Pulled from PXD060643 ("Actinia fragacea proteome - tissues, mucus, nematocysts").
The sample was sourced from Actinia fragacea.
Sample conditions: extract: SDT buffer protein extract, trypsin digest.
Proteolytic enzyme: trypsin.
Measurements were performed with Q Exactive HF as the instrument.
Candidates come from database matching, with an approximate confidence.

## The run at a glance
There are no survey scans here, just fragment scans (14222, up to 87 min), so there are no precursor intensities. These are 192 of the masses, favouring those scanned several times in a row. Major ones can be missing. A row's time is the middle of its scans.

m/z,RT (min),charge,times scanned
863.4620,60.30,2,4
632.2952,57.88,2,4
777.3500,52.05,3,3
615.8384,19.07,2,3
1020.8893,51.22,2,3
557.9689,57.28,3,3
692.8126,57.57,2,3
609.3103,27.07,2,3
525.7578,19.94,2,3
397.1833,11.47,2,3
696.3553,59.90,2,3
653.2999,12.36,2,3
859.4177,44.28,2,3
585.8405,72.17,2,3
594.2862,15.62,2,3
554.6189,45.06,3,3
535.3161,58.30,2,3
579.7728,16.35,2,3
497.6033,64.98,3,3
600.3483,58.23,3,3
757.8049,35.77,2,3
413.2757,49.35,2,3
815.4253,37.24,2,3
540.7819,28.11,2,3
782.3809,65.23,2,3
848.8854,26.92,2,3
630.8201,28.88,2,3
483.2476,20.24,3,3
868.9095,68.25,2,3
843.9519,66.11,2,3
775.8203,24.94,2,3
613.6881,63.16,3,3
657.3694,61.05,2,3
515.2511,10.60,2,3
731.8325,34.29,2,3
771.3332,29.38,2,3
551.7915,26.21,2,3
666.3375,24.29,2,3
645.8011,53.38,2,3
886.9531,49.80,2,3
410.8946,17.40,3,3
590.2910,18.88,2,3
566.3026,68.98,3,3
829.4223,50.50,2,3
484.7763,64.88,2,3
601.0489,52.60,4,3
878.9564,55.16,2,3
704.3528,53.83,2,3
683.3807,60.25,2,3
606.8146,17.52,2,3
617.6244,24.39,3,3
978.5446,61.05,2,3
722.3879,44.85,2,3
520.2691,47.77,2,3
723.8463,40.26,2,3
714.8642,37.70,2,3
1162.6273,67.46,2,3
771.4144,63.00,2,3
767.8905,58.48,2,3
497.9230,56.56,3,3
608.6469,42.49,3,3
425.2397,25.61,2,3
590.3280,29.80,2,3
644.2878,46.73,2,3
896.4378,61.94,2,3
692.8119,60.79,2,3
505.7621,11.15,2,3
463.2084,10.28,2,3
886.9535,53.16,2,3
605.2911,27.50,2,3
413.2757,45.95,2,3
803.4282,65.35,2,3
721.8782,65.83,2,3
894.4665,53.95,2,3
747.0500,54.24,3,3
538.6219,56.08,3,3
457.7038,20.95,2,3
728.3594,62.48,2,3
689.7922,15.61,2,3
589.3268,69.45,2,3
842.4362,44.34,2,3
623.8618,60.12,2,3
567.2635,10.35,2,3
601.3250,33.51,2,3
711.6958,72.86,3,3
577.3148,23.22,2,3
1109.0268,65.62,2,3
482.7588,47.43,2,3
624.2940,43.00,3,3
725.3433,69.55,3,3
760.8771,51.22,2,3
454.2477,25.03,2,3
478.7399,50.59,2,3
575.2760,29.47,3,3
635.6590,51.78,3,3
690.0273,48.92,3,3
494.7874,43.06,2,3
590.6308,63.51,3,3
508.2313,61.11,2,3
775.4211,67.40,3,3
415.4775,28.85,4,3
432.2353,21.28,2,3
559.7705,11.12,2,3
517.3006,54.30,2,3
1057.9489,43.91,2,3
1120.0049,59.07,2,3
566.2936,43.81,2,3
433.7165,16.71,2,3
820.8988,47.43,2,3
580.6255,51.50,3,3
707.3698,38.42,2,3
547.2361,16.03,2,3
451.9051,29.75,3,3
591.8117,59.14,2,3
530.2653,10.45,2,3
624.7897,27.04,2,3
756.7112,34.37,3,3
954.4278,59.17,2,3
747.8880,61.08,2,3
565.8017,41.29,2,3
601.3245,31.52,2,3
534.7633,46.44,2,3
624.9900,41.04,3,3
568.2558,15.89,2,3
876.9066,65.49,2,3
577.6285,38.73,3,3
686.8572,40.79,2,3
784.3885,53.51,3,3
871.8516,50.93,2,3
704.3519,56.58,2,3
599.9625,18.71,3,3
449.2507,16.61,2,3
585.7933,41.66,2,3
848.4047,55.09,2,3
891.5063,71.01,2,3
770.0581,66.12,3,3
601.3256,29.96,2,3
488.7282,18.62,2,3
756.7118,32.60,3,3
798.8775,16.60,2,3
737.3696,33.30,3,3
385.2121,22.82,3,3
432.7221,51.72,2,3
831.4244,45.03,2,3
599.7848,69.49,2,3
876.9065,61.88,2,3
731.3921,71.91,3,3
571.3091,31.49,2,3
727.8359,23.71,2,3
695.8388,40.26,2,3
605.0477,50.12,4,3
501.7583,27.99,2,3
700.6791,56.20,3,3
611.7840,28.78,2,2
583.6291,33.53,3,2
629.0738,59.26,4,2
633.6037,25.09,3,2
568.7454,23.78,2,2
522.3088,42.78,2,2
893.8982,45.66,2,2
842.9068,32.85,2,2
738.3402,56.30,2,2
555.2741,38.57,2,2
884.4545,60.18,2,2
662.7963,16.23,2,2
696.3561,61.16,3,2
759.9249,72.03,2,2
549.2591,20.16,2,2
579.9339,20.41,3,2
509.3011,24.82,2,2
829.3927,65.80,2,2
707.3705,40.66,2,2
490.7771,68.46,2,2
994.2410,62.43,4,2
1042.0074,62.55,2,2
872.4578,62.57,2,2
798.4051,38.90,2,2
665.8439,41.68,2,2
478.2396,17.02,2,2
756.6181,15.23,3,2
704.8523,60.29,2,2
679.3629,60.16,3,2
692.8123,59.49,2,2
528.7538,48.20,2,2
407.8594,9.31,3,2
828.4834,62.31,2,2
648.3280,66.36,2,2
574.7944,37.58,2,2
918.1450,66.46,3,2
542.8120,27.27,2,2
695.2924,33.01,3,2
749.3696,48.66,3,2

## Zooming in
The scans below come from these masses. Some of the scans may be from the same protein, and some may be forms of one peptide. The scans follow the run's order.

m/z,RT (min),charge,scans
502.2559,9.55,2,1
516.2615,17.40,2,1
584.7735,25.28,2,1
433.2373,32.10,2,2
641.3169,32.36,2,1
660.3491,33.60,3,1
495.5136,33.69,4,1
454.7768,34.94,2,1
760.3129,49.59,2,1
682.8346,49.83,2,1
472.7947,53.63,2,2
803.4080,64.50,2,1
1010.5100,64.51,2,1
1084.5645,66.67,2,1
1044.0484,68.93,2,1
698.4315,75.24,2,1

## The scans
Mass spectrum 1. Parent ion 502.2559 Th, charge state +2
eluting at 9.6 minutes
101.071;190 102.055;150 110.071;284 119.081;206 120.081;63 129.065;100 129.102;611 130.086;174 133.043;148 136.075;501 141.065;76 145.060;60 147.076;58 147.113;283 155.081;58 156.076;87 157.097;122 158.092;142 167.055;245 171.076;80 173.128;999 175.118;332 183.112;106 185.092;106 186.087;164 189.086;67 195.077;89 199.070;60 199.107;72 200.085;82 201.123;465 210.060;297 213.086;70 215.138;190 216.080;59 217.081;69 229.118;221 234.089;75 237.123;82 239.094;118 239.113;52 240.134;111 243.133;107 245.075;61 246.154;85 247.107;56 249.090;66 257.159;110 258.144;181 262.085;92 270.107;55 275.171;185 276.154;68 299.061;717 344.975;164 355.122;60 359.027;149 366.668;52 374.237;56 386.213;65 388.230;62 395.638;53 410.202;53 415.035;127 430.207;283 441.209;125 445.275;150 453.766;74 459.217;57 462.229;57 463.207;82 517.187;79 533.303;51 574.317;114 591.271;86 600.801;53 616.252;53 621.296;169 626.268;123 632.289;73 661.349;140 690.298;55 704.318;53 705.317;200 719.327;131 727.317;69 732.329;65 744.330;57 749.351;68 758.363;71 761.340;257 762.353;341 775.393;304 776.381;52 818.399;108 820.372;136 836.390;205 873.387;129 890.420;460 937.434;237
Fragment assignments:
- 101.071: immonium Q
- 102.055: immonium E
- 129.102: y1-H2O
- 130.086: y1-NH3
- 147.113: y1
- 201.123: a2
- 229.118: b2
- 257.159: y2-H2O
- 258.144: y2-NH3
- 275.171: y2
- 374.237: y3
- 445.275: y4
- 574.317: y5
- 661.349: y6
- 758.363: y7-NH3
- 775.393: y7
- 873.387: y8-NH3
- 890.420: y8
Top candidate: IDNSEAVQK
Posterior probability: 0.99

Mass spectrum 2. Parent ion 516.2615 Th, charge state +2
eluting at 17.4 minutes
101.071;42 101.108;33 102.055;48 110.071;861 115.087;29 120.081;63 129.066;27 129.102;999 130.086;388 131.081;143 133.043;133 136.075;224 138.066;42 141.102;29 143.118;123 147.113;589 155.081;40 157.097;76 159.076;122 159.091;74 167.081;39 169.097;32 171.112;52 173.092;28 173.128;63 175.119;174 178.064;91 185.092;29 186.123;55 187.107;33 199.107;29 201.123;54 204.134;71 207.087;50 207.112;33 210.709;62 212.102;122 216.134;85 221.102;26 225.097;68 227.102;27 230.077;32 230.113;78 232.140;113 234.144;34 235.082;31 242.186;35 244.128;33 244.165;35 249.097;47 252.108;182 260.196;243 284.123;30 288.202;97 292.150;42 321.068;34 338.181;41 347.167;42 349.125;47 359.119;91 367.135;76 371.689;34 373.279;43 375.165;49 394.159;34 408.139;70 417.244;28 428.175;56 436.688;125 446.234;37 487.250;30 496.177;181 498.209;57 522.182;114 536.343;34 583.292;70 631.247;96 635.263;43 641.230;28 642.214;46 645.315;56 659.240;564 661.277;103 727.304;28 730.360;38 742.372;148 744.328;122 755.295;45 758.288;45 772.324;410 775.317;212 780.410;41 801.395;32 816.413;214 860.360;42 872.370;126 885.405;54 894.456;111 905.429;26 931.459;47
Fragment assignments:
- 101.108: immonium K
- 102.055: immonium E
- 110.071: immonium H
- 129.102: y1-H2O
- 130.086: y1-NH3
- 136.075: immonium Y
- 147.113: y1
- 230.077: int(ND)
- 235.082: b2-NH3
- 242.186: y2-H2O
- 252.108: b2
- 260.196: y2
- 349.125: b3-H2O
- 359.119: int(NDE)
- 367.135: b3
- 373.279: y3
- 408.139: int(DEY)
- 496.177: b4
- 522.182: int(NDEY)
- 536.343: y4
- 631.247: a5
- 641.230: b5-H2O
- 642.214: b5-NH3
- 659.240: b5
- 744.328: a6
- 755.295: b6-NH3
- 772.324: b6
- 780.410: y6
- 885.405: b7
- 894.456: y7
Top candidate: HNDEYIIK
Posterior probability: 0.99

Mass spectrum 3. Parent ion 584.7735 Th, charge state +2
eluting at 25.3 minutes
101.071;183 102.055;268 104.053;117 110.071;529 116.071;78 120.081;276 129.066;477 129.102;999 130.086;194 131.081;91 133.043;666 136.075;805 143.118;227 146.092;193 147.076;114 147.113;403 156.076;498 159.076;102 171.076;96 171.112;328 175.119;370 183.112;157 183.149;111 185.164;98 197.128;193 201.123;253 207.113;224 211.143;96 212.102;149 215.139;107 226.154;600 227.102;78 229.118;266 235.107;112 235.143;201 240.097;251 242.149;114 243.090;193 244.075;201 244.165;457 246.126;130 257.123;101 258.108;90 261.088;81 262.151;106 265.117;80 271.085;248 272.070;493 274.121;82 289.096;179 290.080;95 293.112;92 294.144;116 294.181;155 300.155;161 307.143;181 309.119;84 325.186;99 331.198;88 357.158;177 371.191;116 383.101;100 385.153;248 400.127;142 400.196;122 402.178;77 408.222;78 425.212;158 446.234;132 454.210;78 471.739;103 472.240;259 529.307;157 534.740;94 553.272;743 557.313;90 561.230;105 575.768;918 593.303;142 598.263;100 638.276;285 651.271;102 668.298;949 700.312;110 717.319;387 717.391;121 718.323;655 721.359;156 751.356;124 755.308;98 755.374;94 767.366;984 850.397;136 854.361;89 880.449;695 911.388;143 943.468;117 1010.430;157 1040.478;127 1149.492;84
Fragment assignments:
- 101.071: a1
- 133.043: immonium C(cam)
- 136.075: immonium Y
- 175.119: y1
- 262.151: y2
- 271.085: b2-H2O
- 272.070: b2-NH3
- 289.096: b2
- 385.153: b3-NH3
- 402.178: b3
- 425.212: y3
- 553.272: y4
- 575.768: precursor-H2O^2
- 598.263: b5-H2O
- 651.271: y5-NH3
- 668.298: y5
- 767.366: y6
- 880.449: y7
- 1040.478: y8
Top candidate: QC(cam)IVDQYSR
Posterior probability: 0.99

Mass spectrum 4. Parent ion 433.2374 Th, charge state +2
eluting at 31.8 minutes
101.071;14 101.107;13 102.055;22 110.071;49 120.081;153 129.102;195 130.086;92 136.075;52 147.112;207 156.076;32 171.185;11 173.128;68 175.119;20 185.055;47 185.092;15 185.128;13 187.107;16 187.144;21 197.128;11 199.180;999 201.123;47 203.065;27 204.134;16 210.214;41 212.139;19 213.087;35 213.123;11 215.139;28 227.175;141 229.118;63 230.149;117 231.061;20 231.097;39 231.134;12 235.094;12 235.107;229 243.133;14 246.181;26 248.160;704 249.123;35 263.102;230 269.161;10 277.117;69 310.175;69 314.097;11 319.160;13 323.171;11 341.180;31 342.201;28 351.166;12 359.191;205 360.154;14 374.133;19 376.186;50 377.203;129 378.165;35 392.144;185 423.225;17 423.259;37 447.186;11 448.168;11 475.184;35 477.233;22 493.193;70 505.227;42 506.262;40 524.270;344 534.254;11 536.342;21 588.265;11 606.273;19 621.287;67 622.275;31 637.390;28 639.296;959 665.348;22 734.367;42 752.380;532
Fragment assignments:
- 101.107: immonium K
- 102.055: immonium E
- 120.081: immonium F
- 129.102: y1-H2O
- 130.086: y1-NH3
- 147.112: y1
- 199.180: a2
- 201.123: int(ID-CO)
- 213.087: int(ET-H2O)
- 227.175: b2
- 229.118: int(ID)
- 230.149: y2-H2O
- 231.097: int(ET)
- 231.134: y2-NH3
- 235.107: int(DF-CO)
- 248.160: y2
- 249.123: int(FE-CO)
- 263.102: int(DF)
- 277.117: int(FE)
- 342.201: b3
- 359.191: y3-H2O
- 360.154: int(FET-H2O)
- 374.133: int(DFE-H2O)
- 376.186: int(IDF)
- 377.203: y3
- 378.165: int(FET)
- 392.144: int(DFE)
- 493.193: int(DFET)
- 505.227: int(IDFE)
- 506.262: y4-H2O
- 524.270: y4
- 621.287: y5-H2O
- 622.275: y5-NH3
- 639.296: y5
- 734.367: y6-H2O
- 752.380: y6
Top candidate: IIDFETK
Posterior probability: 0.99

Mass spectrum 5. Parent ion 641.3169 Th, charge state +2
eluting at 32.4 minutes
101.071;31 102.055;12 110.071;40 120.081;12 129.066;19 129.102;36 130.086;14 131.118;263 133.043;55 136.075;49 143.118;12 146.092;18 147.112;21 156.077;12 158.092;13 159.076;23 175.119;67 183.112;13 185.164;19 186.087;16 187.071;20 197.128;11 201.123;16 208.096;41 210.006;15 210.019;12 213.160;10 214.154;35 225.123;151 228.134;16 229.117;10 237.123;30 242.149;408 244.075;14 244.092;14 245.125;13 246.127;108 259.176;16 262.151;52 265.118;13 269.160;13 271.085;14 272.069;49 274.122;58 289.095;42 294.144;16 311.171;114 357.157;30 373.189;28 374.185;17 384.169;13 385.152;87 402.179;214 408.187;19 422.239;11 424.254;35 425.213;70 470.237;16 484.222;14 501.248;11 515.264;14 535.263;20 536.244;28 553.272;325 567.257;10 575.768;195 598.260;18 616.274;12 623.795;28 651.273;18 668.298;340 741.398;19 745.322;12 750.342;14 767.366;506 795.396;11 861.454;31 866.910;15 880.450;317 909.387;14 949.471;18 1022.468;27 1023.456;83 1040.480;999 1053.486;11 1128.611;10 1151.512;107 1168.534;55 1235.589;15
Relative to scan 3, this peptide measures about 113.09 Da heavier. Recurring here: scan 3's y1, y2, y3, y4, y5, y6, y7 and y8. Moved by the same mass: scan 3's b2 to 402.179 (b3 here), b3 to 515.264 (b4 here).
Fragment assignments:
- 101.071: immonium Q
- 133.043: immonium C(cam)
- 136.075: immonium Y
- 158.092: y1-NH3
- 175.119: y1
- 185.164: int(IV-CO)
- 213.160: int(IV)
- 214.154: a2
- 225.123: b2-NH3
- 242.149: b2
- 244.092: int(DQ)
- 245.125: y2-NH3
- 246.127: int(C(cam)I-CO)
- 262.151: y2
- 274.122: int(C(cam)I)
- 289.095: int(QC(cam))
- 373.189: int(C(cam)IV)
- 374.185: a3
- 384.169: b3-H2O
- 385.152: b3-NH3
- 402.179: b3
- 408.187: y3-NH3
- 425.213: y3
- 501.248: int(QC(cam)IV)
- 515.264: b4
- 535.263: y4-H2O
- 536.244: y4-NH3
- 553.272: y4
- 575.768: y9-H2O^2
- 651.273: y5-NH3
- 668.298: y5
- 750.342: y6-NH3
- 767.366: y6
- 880.450: y7
- 1022.468: y8-H2O
- 1023.456: y8-NH3
- 1040.480: y8
- 1151.512: y9-NH3
- 1168.534: y9
Top candidate: IQC(cam)IVDQYSR
Posterior probability: 0.99

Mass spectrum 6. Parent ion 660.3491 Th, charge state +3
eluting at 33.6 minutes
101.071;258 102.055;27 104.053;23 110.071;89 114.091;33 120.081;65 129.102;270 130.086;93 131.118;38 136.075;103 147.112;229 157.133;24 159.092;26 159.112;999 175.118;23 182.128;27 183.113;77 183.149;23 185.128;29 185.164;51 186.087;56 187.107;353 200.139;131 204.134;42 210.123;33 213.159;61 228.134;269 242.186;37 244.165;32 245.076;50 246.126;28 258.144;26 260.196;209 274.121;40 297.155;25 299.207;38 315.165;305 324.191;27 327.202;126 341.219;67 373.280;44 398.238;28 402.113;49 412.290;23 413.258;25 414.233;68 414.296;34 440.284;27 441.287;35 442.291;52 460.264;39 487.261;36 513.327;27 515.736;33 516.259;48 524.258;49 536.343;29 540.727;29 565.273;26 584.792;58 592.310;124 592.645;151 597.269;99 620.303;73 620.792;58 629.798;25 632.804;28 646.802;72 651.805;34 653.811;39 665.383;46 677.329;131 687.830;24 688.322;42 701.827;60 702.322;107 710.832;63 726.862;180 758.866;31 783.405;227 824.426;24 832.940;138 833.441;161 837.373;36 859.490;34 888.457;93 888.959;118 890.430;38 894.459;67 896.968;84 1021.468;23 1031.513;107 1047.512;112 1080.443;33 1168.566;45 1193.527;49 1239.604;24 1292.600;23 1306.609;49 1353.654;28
Against scan 2, the neutral mass is about 947.52 Da heavier. The peaks in common include scan 2's y1, y2, y3, y4 and y7.
Fragment assignments:
- 101.071: immonium Q
- 102.055: immonium E
- 110.071: immonium H
- 129.102: y1-H2O
- 130.086: y1-NH3
- 136.075: immonium Y
- 147.112: y1
- 159.112: a2
- 185.164: int(VI-CO)
- 186.087: int(NA)
- 187.107: b2
- 200.139: int(VQ-CO)
- 213.159: int(VI)
- 228.134: int(VQ)
- 242.186: y2-H2O
- 245.076: int(DE)
- 260.196: y2
- 297.155: b3-H2O
- 315.165: b3
- 324.191: y5-H2O^2
- 327.202: int(VQV)
- 341.219: int(QVI)
- 373.280: y3
- 398.238: int(IVNA)
- 414.233: b4
- 440.284: int(VQVI)
- 516.259: y8^2
- 536.343: y4
- 584.792: y9^2
- 620.303: y10^2
- 665.383: y5
- 677.329: y11^2
- 726.862: y12^2
- 783.405: y13^2
- 824.426: y14-NH3^2
- 832.940: y14^2
- 833.441: y14^2 isotope
- 888.457: y15-NH3^2
- 888.959: y15-NH3^2 isotope
- 894.459: y7
- 896.968: y15^2
- 1031.513: y8
- 1168.566: y9
- 1239.604: y10
- 1353.654: y11
Top candidate: SVQVIVNAHHNDEYIIK
Posterior probability: 0.99

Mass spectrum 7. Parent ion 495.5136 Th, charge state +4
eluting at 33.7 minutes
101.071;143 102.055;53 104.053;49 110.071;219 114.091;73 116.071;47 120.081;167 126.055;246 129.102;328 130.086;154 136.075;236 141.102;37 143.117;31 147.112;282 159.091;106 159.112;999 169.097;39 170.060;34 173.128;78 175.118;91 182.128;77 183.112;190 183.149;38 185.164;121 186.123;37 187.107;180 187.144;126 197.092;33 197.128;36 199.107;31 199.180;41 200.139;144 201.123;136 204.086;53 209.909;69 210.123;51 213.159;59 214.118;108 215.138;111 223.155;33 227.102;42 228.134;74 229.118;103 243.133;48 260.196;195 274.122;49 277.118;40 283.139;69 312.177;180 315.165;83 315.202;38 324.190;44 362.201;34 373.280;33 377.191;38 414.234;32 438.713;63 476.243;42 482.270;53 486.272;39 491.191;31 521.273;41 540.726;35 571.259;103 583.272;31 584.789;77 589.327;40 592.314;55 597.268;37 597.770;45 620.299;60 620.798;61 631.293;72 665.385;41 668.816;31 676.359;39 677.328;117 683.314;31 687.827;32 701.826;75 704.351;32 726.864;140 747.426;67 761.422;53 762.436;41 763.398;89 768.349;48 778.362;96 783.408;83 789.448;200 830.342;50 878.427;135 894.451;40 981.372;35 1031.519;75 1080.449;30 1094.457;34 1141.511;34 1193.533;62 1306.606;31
Same neutral mass as scan 6, at another charge and at about the same time. Shared peaks include scan 6's y3, y5, y7, y8, y9^2, y11^2, y12^2 and y13^2.
Fragment assignments:
- 101.071: immonium Q
- 102.055: immonium E
- 110.071: immonium H
- 129.102: y1-H2O
- 130.086: y1-NH3
- 136.075: immonium Y
- 147.112: y1
- 159.112: a2
- 169.097: b2-H2O
- 187.107: b2
- 187.144: y3^2
- 260.196: y2
- 315.165: b3
- 324.190: y5-H2O^2
- 373.280: y3
- 414.234: b4
- 584.789: y9^2
- 665.385: y5
- 668.816: y11-NH3^2
- 677.328: y11^2
- 726.864: y12^2
- 783.408: y13^2
- 894.451: y7
- 1031.519: y8
Top candidate: SVQVIVNAHHNDEYIIK
Posterior probability: 0.99

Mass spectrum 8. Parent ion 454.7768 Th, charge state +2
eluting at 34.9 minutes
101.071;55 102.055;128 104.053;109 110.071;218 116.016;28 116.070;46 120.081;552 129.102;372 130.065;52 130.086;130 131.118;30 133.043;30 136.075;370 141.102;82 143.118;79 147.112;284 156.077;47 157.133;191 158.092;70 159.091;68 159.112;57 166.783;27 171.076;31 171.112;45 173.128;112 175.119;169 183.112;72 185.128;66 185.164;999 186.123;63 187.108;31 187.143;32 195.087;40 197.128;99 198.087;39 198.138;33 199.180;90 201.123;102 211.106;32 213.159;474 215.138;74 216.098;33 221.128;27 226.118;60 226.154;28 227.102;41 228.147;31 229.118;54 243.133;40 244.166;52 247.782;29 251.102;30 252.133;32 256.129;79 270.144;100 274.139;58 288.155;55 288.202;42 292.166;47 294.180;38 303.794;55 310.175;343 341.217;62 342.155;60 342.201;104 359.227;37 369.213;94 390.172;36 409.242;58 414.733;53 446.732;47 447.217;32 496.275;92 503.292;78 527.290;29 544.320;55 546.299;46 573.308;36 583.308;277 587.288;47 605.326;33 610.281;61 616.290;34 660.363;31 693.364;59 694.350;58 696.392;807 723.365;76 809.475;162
Fragment assignments:
- 129.102: y1-H2O
- 130.086: y1-NH3
- 136.075: immonium Y
- 147.112: y1
- 159.112: int(SV-CO)
- 173.128: int(LS-CO)
- 183.112: int(LS-H2O)
- 185.164: a2
- 187.108: int(SV)
- 201.123: int(LS)
- 213.159: b2
- 256.129: int(SSV-H2O)
- 270.144: int(LSS-H2O)
- 274.139: int(SSV)
- 288.155: int(LSS)
- 292.166: y2-H2O
- 310.175: y2
- 409.242: y3
- 496.275: y4
- 583.308: y5
- 696.392: y6
- 809.475: y7
Top candidate: VLLSSVYK
Posterior probability: 0.99

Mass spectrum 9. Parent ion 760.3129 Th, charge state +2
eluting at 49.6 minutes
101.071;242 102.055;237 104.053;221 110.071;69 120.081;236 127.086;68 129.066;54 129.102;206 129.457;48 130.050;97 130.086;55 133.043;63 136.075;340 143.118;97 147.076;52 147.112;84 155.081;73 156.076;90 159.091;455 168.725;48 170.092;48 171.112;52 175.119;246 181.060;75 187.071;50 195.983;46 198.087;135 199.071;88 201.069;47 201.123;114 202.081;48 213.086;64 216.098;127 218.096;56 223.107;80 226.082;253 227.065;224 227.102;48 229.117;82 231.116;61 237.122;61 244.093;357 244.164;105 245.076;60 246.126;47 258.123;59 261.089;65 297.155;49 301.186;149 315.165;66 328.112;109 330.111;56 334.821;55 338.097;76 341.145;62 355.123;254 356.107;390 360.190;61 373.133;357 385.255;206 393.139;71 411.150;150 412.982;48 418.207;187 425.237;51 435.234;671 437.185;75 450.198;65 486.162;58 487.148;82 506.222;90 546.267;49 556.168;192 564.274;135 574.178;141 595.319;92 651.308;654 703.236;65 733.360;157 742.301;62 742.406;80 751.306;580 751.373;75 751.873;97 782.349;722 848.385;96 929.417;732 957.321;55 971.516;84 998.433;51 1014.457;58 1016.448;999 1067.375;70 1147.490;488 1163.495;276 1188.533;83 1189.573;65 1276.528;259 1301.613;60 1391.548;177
Fragment assignments:
- 101.071: a1
- 102.055: immonium E
- 104.053: immonium M
- 120.081: immonium F
- 136.075: immonium Y
- 175.119: y1
- 216.098: a2
- 226.082: b2-H2O
- 227.065: b2-NH3
- 227.102: int(EP)
- 244.093: b2
- 245.076: int(DE)
- 261.089: int(EM)
- 355.123: b3-H2O
- 356.107: b3-NH3
- 373.133: b3
- 418.207: y3-NH3
- 435.234: y3
- 486.162: b4-H2O
- 487.148: b4-NH3
- 546.267: y4-H2O
- 564.274: y4
- 574.178: b5-NH3
- 651.308: y5
- 751.306: precursor-H2O^2
- 782.349: y6
- 929.417: y7
- 998.433: y8-H2O
- 1016.448: y8
- 1067.375: b9-H2O
- 1147.490: y9
- 1276.528: y10
- 1391.548: y11
Top candidate: QDEMSFMSEPYR
Posterior probability: 0.99

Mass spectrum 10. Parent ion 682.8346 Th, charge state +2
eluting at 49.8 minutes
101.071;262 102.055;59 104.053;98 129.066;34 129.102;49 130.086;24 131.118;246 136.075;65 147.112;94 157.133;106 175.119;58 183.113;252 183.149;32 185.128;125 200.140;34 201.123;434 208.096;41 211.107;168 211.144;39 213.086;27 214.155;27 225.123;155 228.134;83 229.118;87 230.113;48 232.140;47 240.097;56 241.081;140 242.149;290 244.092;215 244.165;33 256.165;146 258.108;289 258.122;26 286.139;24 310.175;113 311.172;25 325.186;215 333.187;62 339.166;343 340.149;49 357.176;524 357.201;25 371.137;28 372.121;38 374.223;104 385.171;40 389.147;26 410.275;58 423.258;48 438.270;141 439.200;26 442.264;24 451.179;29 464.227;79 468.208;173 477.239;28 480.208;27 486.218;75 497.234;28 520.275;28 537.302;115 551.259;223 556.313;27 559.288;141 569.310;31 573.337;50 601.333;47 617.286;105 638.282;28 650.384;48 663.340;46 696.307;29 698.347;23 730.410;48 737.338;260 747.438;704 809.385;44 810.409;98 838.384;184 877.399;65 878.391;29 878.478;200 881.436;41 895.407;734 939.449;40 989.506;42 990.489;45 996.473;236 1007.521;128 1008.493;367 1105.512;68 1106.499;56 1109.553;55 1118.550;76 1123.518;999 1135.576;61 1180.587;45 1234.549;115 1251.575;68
Fragment assignments:
- 101.071: immonium Q
- 104.053: immonium M
- 175.119: y1
- 201.123: int(DL-CO)
- 214.155: a2
- 225.123: b2-NH3
- 229.118: int(DL)
- 232.140: y2
- 242.149: b2
- 244.092: int(QD)
- 286.139: int(DLG)
- 333.187: y3
- 339.166: b3-H2O
- 340.149: b3-NH3
- 357.176: b3
- 439.200: y8-H2O^2
- 464.227: y4
- 551.259: y5
- 617.286: y11-H2O^2
- 737.338: y6
- 838.384: y7
- 877.399: y8-H2O
- 895.407: y8
- 990.489: y9-H2O
- 1008.493: y9
- 1105.512: y10-H2O
- 1106.499: y10-NH3
- 1123.518: y10
- 1234.549: y11-NH3
- 1251.575: y11
Top candidate: IQDLGTWSMTGR
Posterior probability: 0.99

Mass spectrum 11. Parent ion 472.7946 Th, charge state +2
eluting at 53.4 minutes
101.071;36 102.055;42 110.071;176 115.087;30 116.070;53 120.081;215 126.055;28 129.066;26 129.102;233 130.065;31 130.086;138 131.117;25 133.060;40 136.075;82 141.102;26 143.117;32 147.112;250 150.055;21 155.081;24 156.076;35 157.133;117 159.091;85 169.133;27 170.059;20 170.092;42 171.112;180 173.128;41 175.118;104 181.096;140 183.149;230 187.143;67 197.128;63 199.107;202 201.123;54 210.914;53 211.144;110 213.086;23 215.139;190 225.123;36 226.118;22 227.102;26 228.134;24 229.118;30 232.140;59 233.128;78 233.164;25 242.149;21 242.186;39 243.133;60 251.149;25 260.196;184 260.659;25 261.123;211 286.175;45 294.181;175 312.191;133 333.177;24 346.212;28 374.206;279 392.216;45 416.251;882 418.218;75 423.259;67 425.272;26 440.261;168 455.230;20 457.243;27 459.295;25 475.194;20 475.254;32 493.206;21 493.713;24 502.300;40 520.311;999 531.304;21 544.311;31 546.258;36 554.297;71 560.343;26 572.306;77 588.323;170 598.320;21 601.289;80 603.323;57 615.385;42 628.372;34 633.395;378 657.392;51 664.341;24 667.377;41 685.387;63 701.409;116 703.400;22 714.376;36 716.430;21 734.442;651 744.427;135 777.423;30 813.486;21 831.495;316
Fragment assignments:
- 129.102: y1-H2O
- 130.086: y1-NH3
- 136.075: immonium Y
- 147.112: y1
- 171.112: int(PT-CO)
- 181.096: int(PT-H2O)
- 183.149: a2
- 187.143: int(TL-CO)
- 197.128: int(TL-H2O)
- 199.107: int(PT)
- 211.144: b2
- 215.139: int(TL)
- 233.128: int(PY-CO)
- 242.186: y2-H2O
- 260.196: y2
- 260.659: y4^2
- 261.123: int(PY)
- 294.181: b3-H2O
- 312.191: b3
- 374.206: int(LPY)
- 416.251: y7^2
- 423.259: y3
- 425.272: b4
- 475.254: int(TLPY)
- 502.300: y4-H2O
- 520.311: y4
- 572.306: int(PTLPY)
- 633.395: y5
- 657.392: a6
- 667.377: b6-H2O
- 685.387: b6
- 716.430: y6-H2O
- 734.442: y6
- 813.486: y7-H2O
- 831.495: y7
Top candidate: LPTLPYLK
Posterior probability: 0.99

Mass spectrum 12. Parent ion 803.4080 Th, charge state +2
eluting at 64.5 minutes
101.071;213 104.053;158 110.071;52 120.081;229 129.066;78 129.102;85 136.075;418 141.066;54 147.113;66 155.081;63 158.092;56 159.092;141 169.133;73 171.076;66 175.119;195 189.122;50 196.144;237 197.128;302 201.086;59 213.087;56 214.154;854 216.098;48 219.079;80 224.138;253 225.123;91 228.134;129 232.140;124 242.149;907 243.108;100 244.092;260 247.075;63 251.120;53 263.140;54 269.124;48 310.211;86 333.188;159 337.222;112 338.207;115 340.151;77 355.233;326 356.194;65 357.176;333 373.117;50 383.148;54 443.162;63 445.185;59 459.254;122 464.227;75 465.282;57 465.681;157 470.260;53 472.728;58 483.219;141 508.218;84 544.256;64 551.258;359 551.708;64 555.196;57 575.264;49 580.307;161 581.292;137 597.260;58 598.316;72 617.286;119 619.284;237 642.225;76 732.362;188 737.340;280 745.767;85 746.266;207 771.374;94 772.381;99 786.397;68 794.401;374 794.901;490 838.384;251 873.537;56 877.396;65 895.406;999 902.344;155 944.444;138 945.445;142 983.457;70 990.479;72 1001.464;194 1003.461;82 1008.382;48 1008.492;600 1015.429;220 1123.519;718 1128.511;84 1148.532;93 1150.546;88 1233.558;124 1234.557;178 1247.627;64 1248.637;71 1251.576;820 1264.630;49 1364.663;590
Compared with scan 10, the neutral mass is about 241.15 Da heavier. Recurring here: that scan's y4, y5, y6, y7, y8, y9, y10 and y11. Moved by the same mass: scan 10's b3 to 598.316 (b5 here).
Fragment assignments:
- 101.071: a1
- 104.053: immonium M
- 158.092: y1-NH3
- 159.092: immonium W
- 175.119: y1
- 214.154: a2
- 216.098: int(QD-CO)
- 219.079: int(SM)
- 224.138: b2-H2O
- 225.123: b2-NH3
- 232.140: y2
- 242.149: b2
- 244.092: int(QD)
- 333.188: y3
- 337.222: b3-H2O
- 338.207: b3-NH3
- 355.233: b3
- 357.176: int(IQD)
- 464.227: y4
- 465.282: b4-H2O
- 470.260: int(LIQD)
- 551.258: y5
- 580.307: b5-H2O
- 581.292: b5-NH3
- 598.316: b5
- 617.286: y11-H2O^2
- 737.340: y6
- 794.401: precursor-H2O^2
- 794.901: precursor-NH3^2
- 838.384: y7
- 877.396: y8-H2O
- 895.406: y8
- 990.479: y9-H2O
- 1008.492: y9
- 1123.519: y10
- 1233.558: y11-H2O
- 1234.557: y11-NH3
- 1251.576: y11
- 1364.663: y12
Top candidate: QLIQDLGTWSMTGR
Posterior probability: 0.99
Probable co-eluting peptide: NMHGDSPYLIMFGPDIC(cam)GPGTK/3 at m/z 803.03, with y1 147.113, b3 383.148, y5 459.254, b5 555.196, y6 619.284, b6 642.225, b8 902.344, y9 944.444, y10 1001.464, b9 1015.429, b10 1128.511, y11 1148.532

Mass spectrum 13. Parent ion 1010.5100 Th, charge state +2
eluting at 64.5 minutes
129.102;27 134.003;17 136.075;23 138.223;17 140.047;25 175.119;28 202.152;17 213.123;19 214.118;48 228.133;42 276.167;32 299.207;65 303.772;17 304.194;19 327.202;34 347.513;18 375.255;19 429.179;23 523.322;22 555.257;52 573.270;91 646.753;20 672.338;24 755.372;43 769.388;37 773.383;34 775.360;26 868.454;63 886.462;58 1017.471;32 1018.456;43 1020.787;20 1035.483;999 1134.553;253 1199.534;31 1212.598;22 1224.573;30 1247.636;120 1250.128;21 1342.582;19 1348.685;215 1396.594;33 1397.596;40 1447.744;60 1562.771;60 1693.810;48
Fragment assignments:
- 129.102: a2
- 136.075: immonium Y
- 175.119: y1
- 214.118: b3
- 228.133: int(GGI)
- 276.167: y2
- 299.207: a4
- 327.202: b4
- 555.257: b6-H2O
- 573.270: b6
- 672.338: b7
- 755.372: b8-H2O
- 773.383: b8
- 775.360: y7
- 868.454: b9-H2O
- 886.462: b9
- 1017.471: y9-H2O
- 1018.456: y9-NH3
- 1035.483: y9
- 1134.553: y10
- 1247.636: y11
- 1348.685: y12
- 1447.744: y13
- 1562.771: y14
- 1693.810: y15
Top candidate: VGGIMDVTLVPYGNAQETR
Posterior probability: 0.99

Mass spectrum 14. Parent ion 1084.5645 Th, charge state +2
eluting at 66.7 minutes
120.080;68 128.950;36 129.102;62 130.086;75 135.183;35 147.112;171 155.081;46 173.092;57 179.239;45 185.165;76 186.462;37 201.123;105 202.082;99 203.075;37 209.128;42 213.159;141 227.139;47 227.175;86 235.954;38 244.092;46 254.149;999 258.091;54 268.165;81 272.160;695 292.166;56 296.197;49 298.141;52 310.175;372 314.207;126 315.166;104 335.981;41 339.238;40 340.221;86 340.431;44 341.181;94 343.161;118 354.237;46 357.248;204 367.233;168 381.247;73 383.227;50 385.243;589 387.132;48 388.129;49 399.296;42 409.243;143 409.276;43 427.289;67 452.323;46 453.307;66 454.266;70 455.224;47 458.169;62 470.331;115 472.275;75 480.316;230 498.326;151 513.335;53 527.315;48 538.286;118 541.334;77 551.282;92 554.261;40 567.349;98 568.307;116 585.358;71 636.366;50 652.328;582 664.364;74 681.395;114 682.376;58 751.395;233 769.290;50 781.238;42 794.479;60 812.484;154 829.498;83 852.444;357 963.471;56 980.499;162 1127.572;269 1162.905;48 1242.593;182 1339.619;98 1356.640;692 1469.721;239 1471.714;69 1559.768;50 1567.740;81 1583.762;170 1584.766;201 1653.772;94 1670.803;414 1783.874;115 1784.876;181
Fragment assignments:
- 120.080: immonium F
- 129.102: y1-H2O
- 130.086: y1-NH3
- 147.112: y1
- 292.166: y2-H2O
- 296.197: int(TVL-H2O)
- 310.175: y2
- 314.207: int(TVL)
- 315.166: int(TVN)
- 343.161: int(IND)
- 409.243: y3
- 454.266: b5-H2O
- 472.275: b5
- 538.286: y4
- 567.349: b6-H2O
- 585.358: b6
- 652.328: y5
- 681.395: b7-H2O
- 682.376: b7-NH3
- 751.395: y6
- 794.479: b8-H2O
- 812.484: b8
- 852.444: y7
- 963.471: y8-NH3
- 980.499: y8
- 1127.572: y9
- 1242.593: y10
- 1339.619: y11-NH3
- 1356.640: y11
- 1469.721: y12
- 1583.762: y13
- 1584.766: y13 isotope
Top candidate: TTVLGLNINDFQTVNEVYK
Posterior probability: 0.45
Competing matches: TTVLLGNINDFQTVNEVYK, probability 0.25; other, probability 0.30

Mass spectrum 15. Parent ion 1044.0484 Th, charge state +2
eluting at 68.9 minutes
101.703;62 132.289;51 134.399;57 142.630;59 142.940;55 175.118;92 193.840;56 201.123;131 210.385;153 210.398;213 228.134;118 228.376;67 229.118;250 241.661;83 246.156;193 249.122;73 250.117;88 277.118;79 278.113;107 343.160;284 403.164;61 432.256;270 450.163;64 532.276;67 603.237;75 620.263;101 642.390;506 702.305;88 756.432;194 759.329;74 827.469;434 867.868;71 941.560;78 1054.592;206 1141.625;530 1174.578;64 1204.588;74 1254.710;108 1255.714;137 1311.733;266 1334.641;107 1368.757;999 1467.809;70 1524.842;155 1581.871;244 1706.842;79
Fragment assignments:
- 175.118: y1
- 201.123: a2
- 228.134: int(LN)
- 229.118: b2
- 246.156: y2
- 250.117: int(NY-CO)
- 278.113: int(NY)
- 343.160: b3
- 432.256: y4
- 603.237: b6-NH3
- 620.263: b6
- 642.390: y6
- 702.305: b7-NH3
- 756.432: y7
- 759.329: b8-NH3
- 827.469: y8
- 1054.592: y10
- 1141.625: y11
- 1254.710: y12
- 1255.714: y12 isotope
- 1311.733: y13
- 1368.757: y14
- 1467.809: y15
- 1524.842: y16
- 1581.871: y17
Top candidate: DLNYGGVGGISNIANPISVAR
Posterior probability: 0.99

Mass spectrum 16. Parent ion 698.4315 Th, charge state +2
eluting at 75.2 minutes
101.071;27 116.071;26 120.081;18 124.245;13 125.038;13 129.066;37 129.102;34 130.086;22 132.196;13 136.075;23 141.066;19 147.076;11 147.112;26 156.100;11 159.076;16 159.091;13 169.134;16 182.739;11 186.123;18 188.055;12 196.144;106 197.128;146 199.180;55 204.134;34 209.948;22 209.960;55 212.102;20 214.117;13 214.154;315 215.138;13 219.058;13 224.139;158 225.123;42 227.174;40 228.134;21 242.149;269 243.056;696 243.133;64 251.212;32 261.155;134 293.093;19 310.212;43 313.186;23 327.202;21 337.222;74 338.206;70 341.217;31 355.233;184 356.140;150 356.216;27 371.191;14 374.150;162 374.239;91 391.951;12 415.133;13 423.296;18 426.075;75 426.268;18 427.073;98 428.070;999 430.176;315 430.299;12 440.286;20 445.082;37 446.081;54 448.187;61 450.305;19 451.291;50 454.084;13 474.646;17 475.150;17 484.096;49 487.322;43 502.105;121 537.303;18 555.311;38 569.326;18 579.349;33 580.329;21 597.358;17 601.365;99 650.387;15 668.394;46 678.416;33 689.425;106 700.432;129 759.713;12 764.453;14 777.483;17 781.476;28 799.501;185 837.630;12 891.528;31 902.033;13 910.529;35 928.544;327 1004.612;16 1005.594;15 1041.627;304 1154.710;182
Fragment assignments:
- 101.071: a1
- 129.102: y1-H2O
- 130.086: y1-NH3
- 147.112: y1
- 186.123: y2-H2O
- 199.180: int(LI-CO)
- 204.134: y2
- 214.117: int(VN)
- 214.154: a2
- 215.138: int(IE-CO)
- 224.139: b2-H2O
- 225.123: b2-NH3
- 227.174: int(LI)
- 228.134: int(NL)
- 242.149: b2
- 243.133: int(IE)
- 261.155: y3
- 313.186: int(VVN)
- 327.202: int(VNL)
- 337.222: b3-H2O
- 338.206: b3-NH3
- 341.217: int(NLL)
- 355.233: b3
- 356.216: int(IIE)
- 374.239: y4
- 426.268: int(VVNL)
- 440.286: int(VNLL)
- 450.305: b4-H2O
- 451.291: b4-NH3
- 487.322: y5
- 579.349: b5-H2O
- 580.329: b5-NH3
- 597.358: b5
- 601.365: y6
- 678.416: b6-H2O
- 689.425: precursor-H2O^2
- 700.432: y7
- 777.483: b7-H2O
- 799.501: y8
- 891.528: b8-H2O
- 910.529: y9-H2O
- 928.544: y9
- 1004.612: b9-H2O
- 1005.594: b9-NH3
- 1041.627: y10
- 1154.710: y11
Top candidate: QLIIEVVNLLGGK
Posterior probability: 0.99

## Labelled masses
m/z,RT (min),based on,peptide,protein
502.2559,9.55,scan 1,IDNSEAVQK,Probable glycerol kinase (A0A6P8INL1)
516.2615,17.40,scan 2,HNDEYIIK,Endothelin-converting enzyme 1-like (A0A6P8HST7)
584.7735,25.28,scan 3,QC(cam)IVDQYSR,Endothelin-converting enzyme 1-like (A0A6P8HST7)
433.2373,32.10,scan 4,IIDFETK,Endothelin-converting enzyme 1-like (A0A6P8HST7)
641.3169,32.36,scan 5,IQC(cam)IVDQYSR,Endothelin-converting enzyme 1-like (A0A6P8HST7)
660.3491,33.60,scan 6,SVQVIVNAHHNDEYIIK,Endothelin-converting enzyme 1-like (A0A6P8HST7)
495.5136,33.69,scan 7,SVQVIVNAHHNDEYIIK,Endothelin-converting enzyme 1-like (A0A6P8HST7)
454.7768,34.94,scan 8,VLLSSVYK,Probable glycerol kinase (A0A6P8INL1)
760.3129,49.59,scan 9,QDEMSFMSEPYR,Endothelin-converting enzyme 1-like (A0A6P8HST7)
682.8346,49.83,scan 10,IQDLGTWSMTGR,Endothelin-converting enzyme 1-like (A0A6P8HST7)
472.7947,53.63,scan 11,LPTLPYLK,Endothelin-converting enzyme 2-like (A0A6P8HWH2)
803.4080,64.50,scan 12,QLIQDLGTWSMTGR,Endothelin-converting enzyme 1-like (A0A6P8HST7)
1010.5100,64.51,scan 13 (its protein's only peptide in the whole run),VGGIMDVTLVPYGNAQETR,Gamma-interferon-inducible lysosomal thiol reductase-like (A0A6P8IA42) (rests on one peptide)
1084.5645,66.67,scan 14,TTVLGLNINDFQTVNEVYK (only a guess),-
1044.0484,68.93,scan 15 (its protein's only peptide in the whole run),DLNYGGVGGISNIANPISVAR,Isoaspartyl peptidase/L-asparaginase-like isoform X1 (A0A6P8I302) (rests on one peptide)
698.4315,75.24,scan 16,QLIIEVVNLLGGK,Endothelin-converting enzyme 2-like (A0A6P8HWH2)

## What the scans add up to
- Scans 1 and 8: 2 peptides of Probable glycerol kinase (LOC116303129, A0A6P8INL1, Actinia tenebrosa). These scans cover residues 102-109 and 202-210 of its 595 residues.
- Scans 2, 3, 4, 5, 6, 7, 9, 10 and 12: 8 peptides of Endothelin-converting enzyme 1-like (LOC116294768, A0A6P8HST7, Actinia tenebrosa). These scans cover residues 159-172, 200-216, 264-270, 353-364 and 604-613 of its 736 residues.
- Scans 11 and 16: 2 peptides of Endothelin-converting enzyme 2-like (LOC116293611, A0A6P8HWH2, Actinia tenebrosa). These scans cover residues 278-290 and 361-368 of its 530 residues.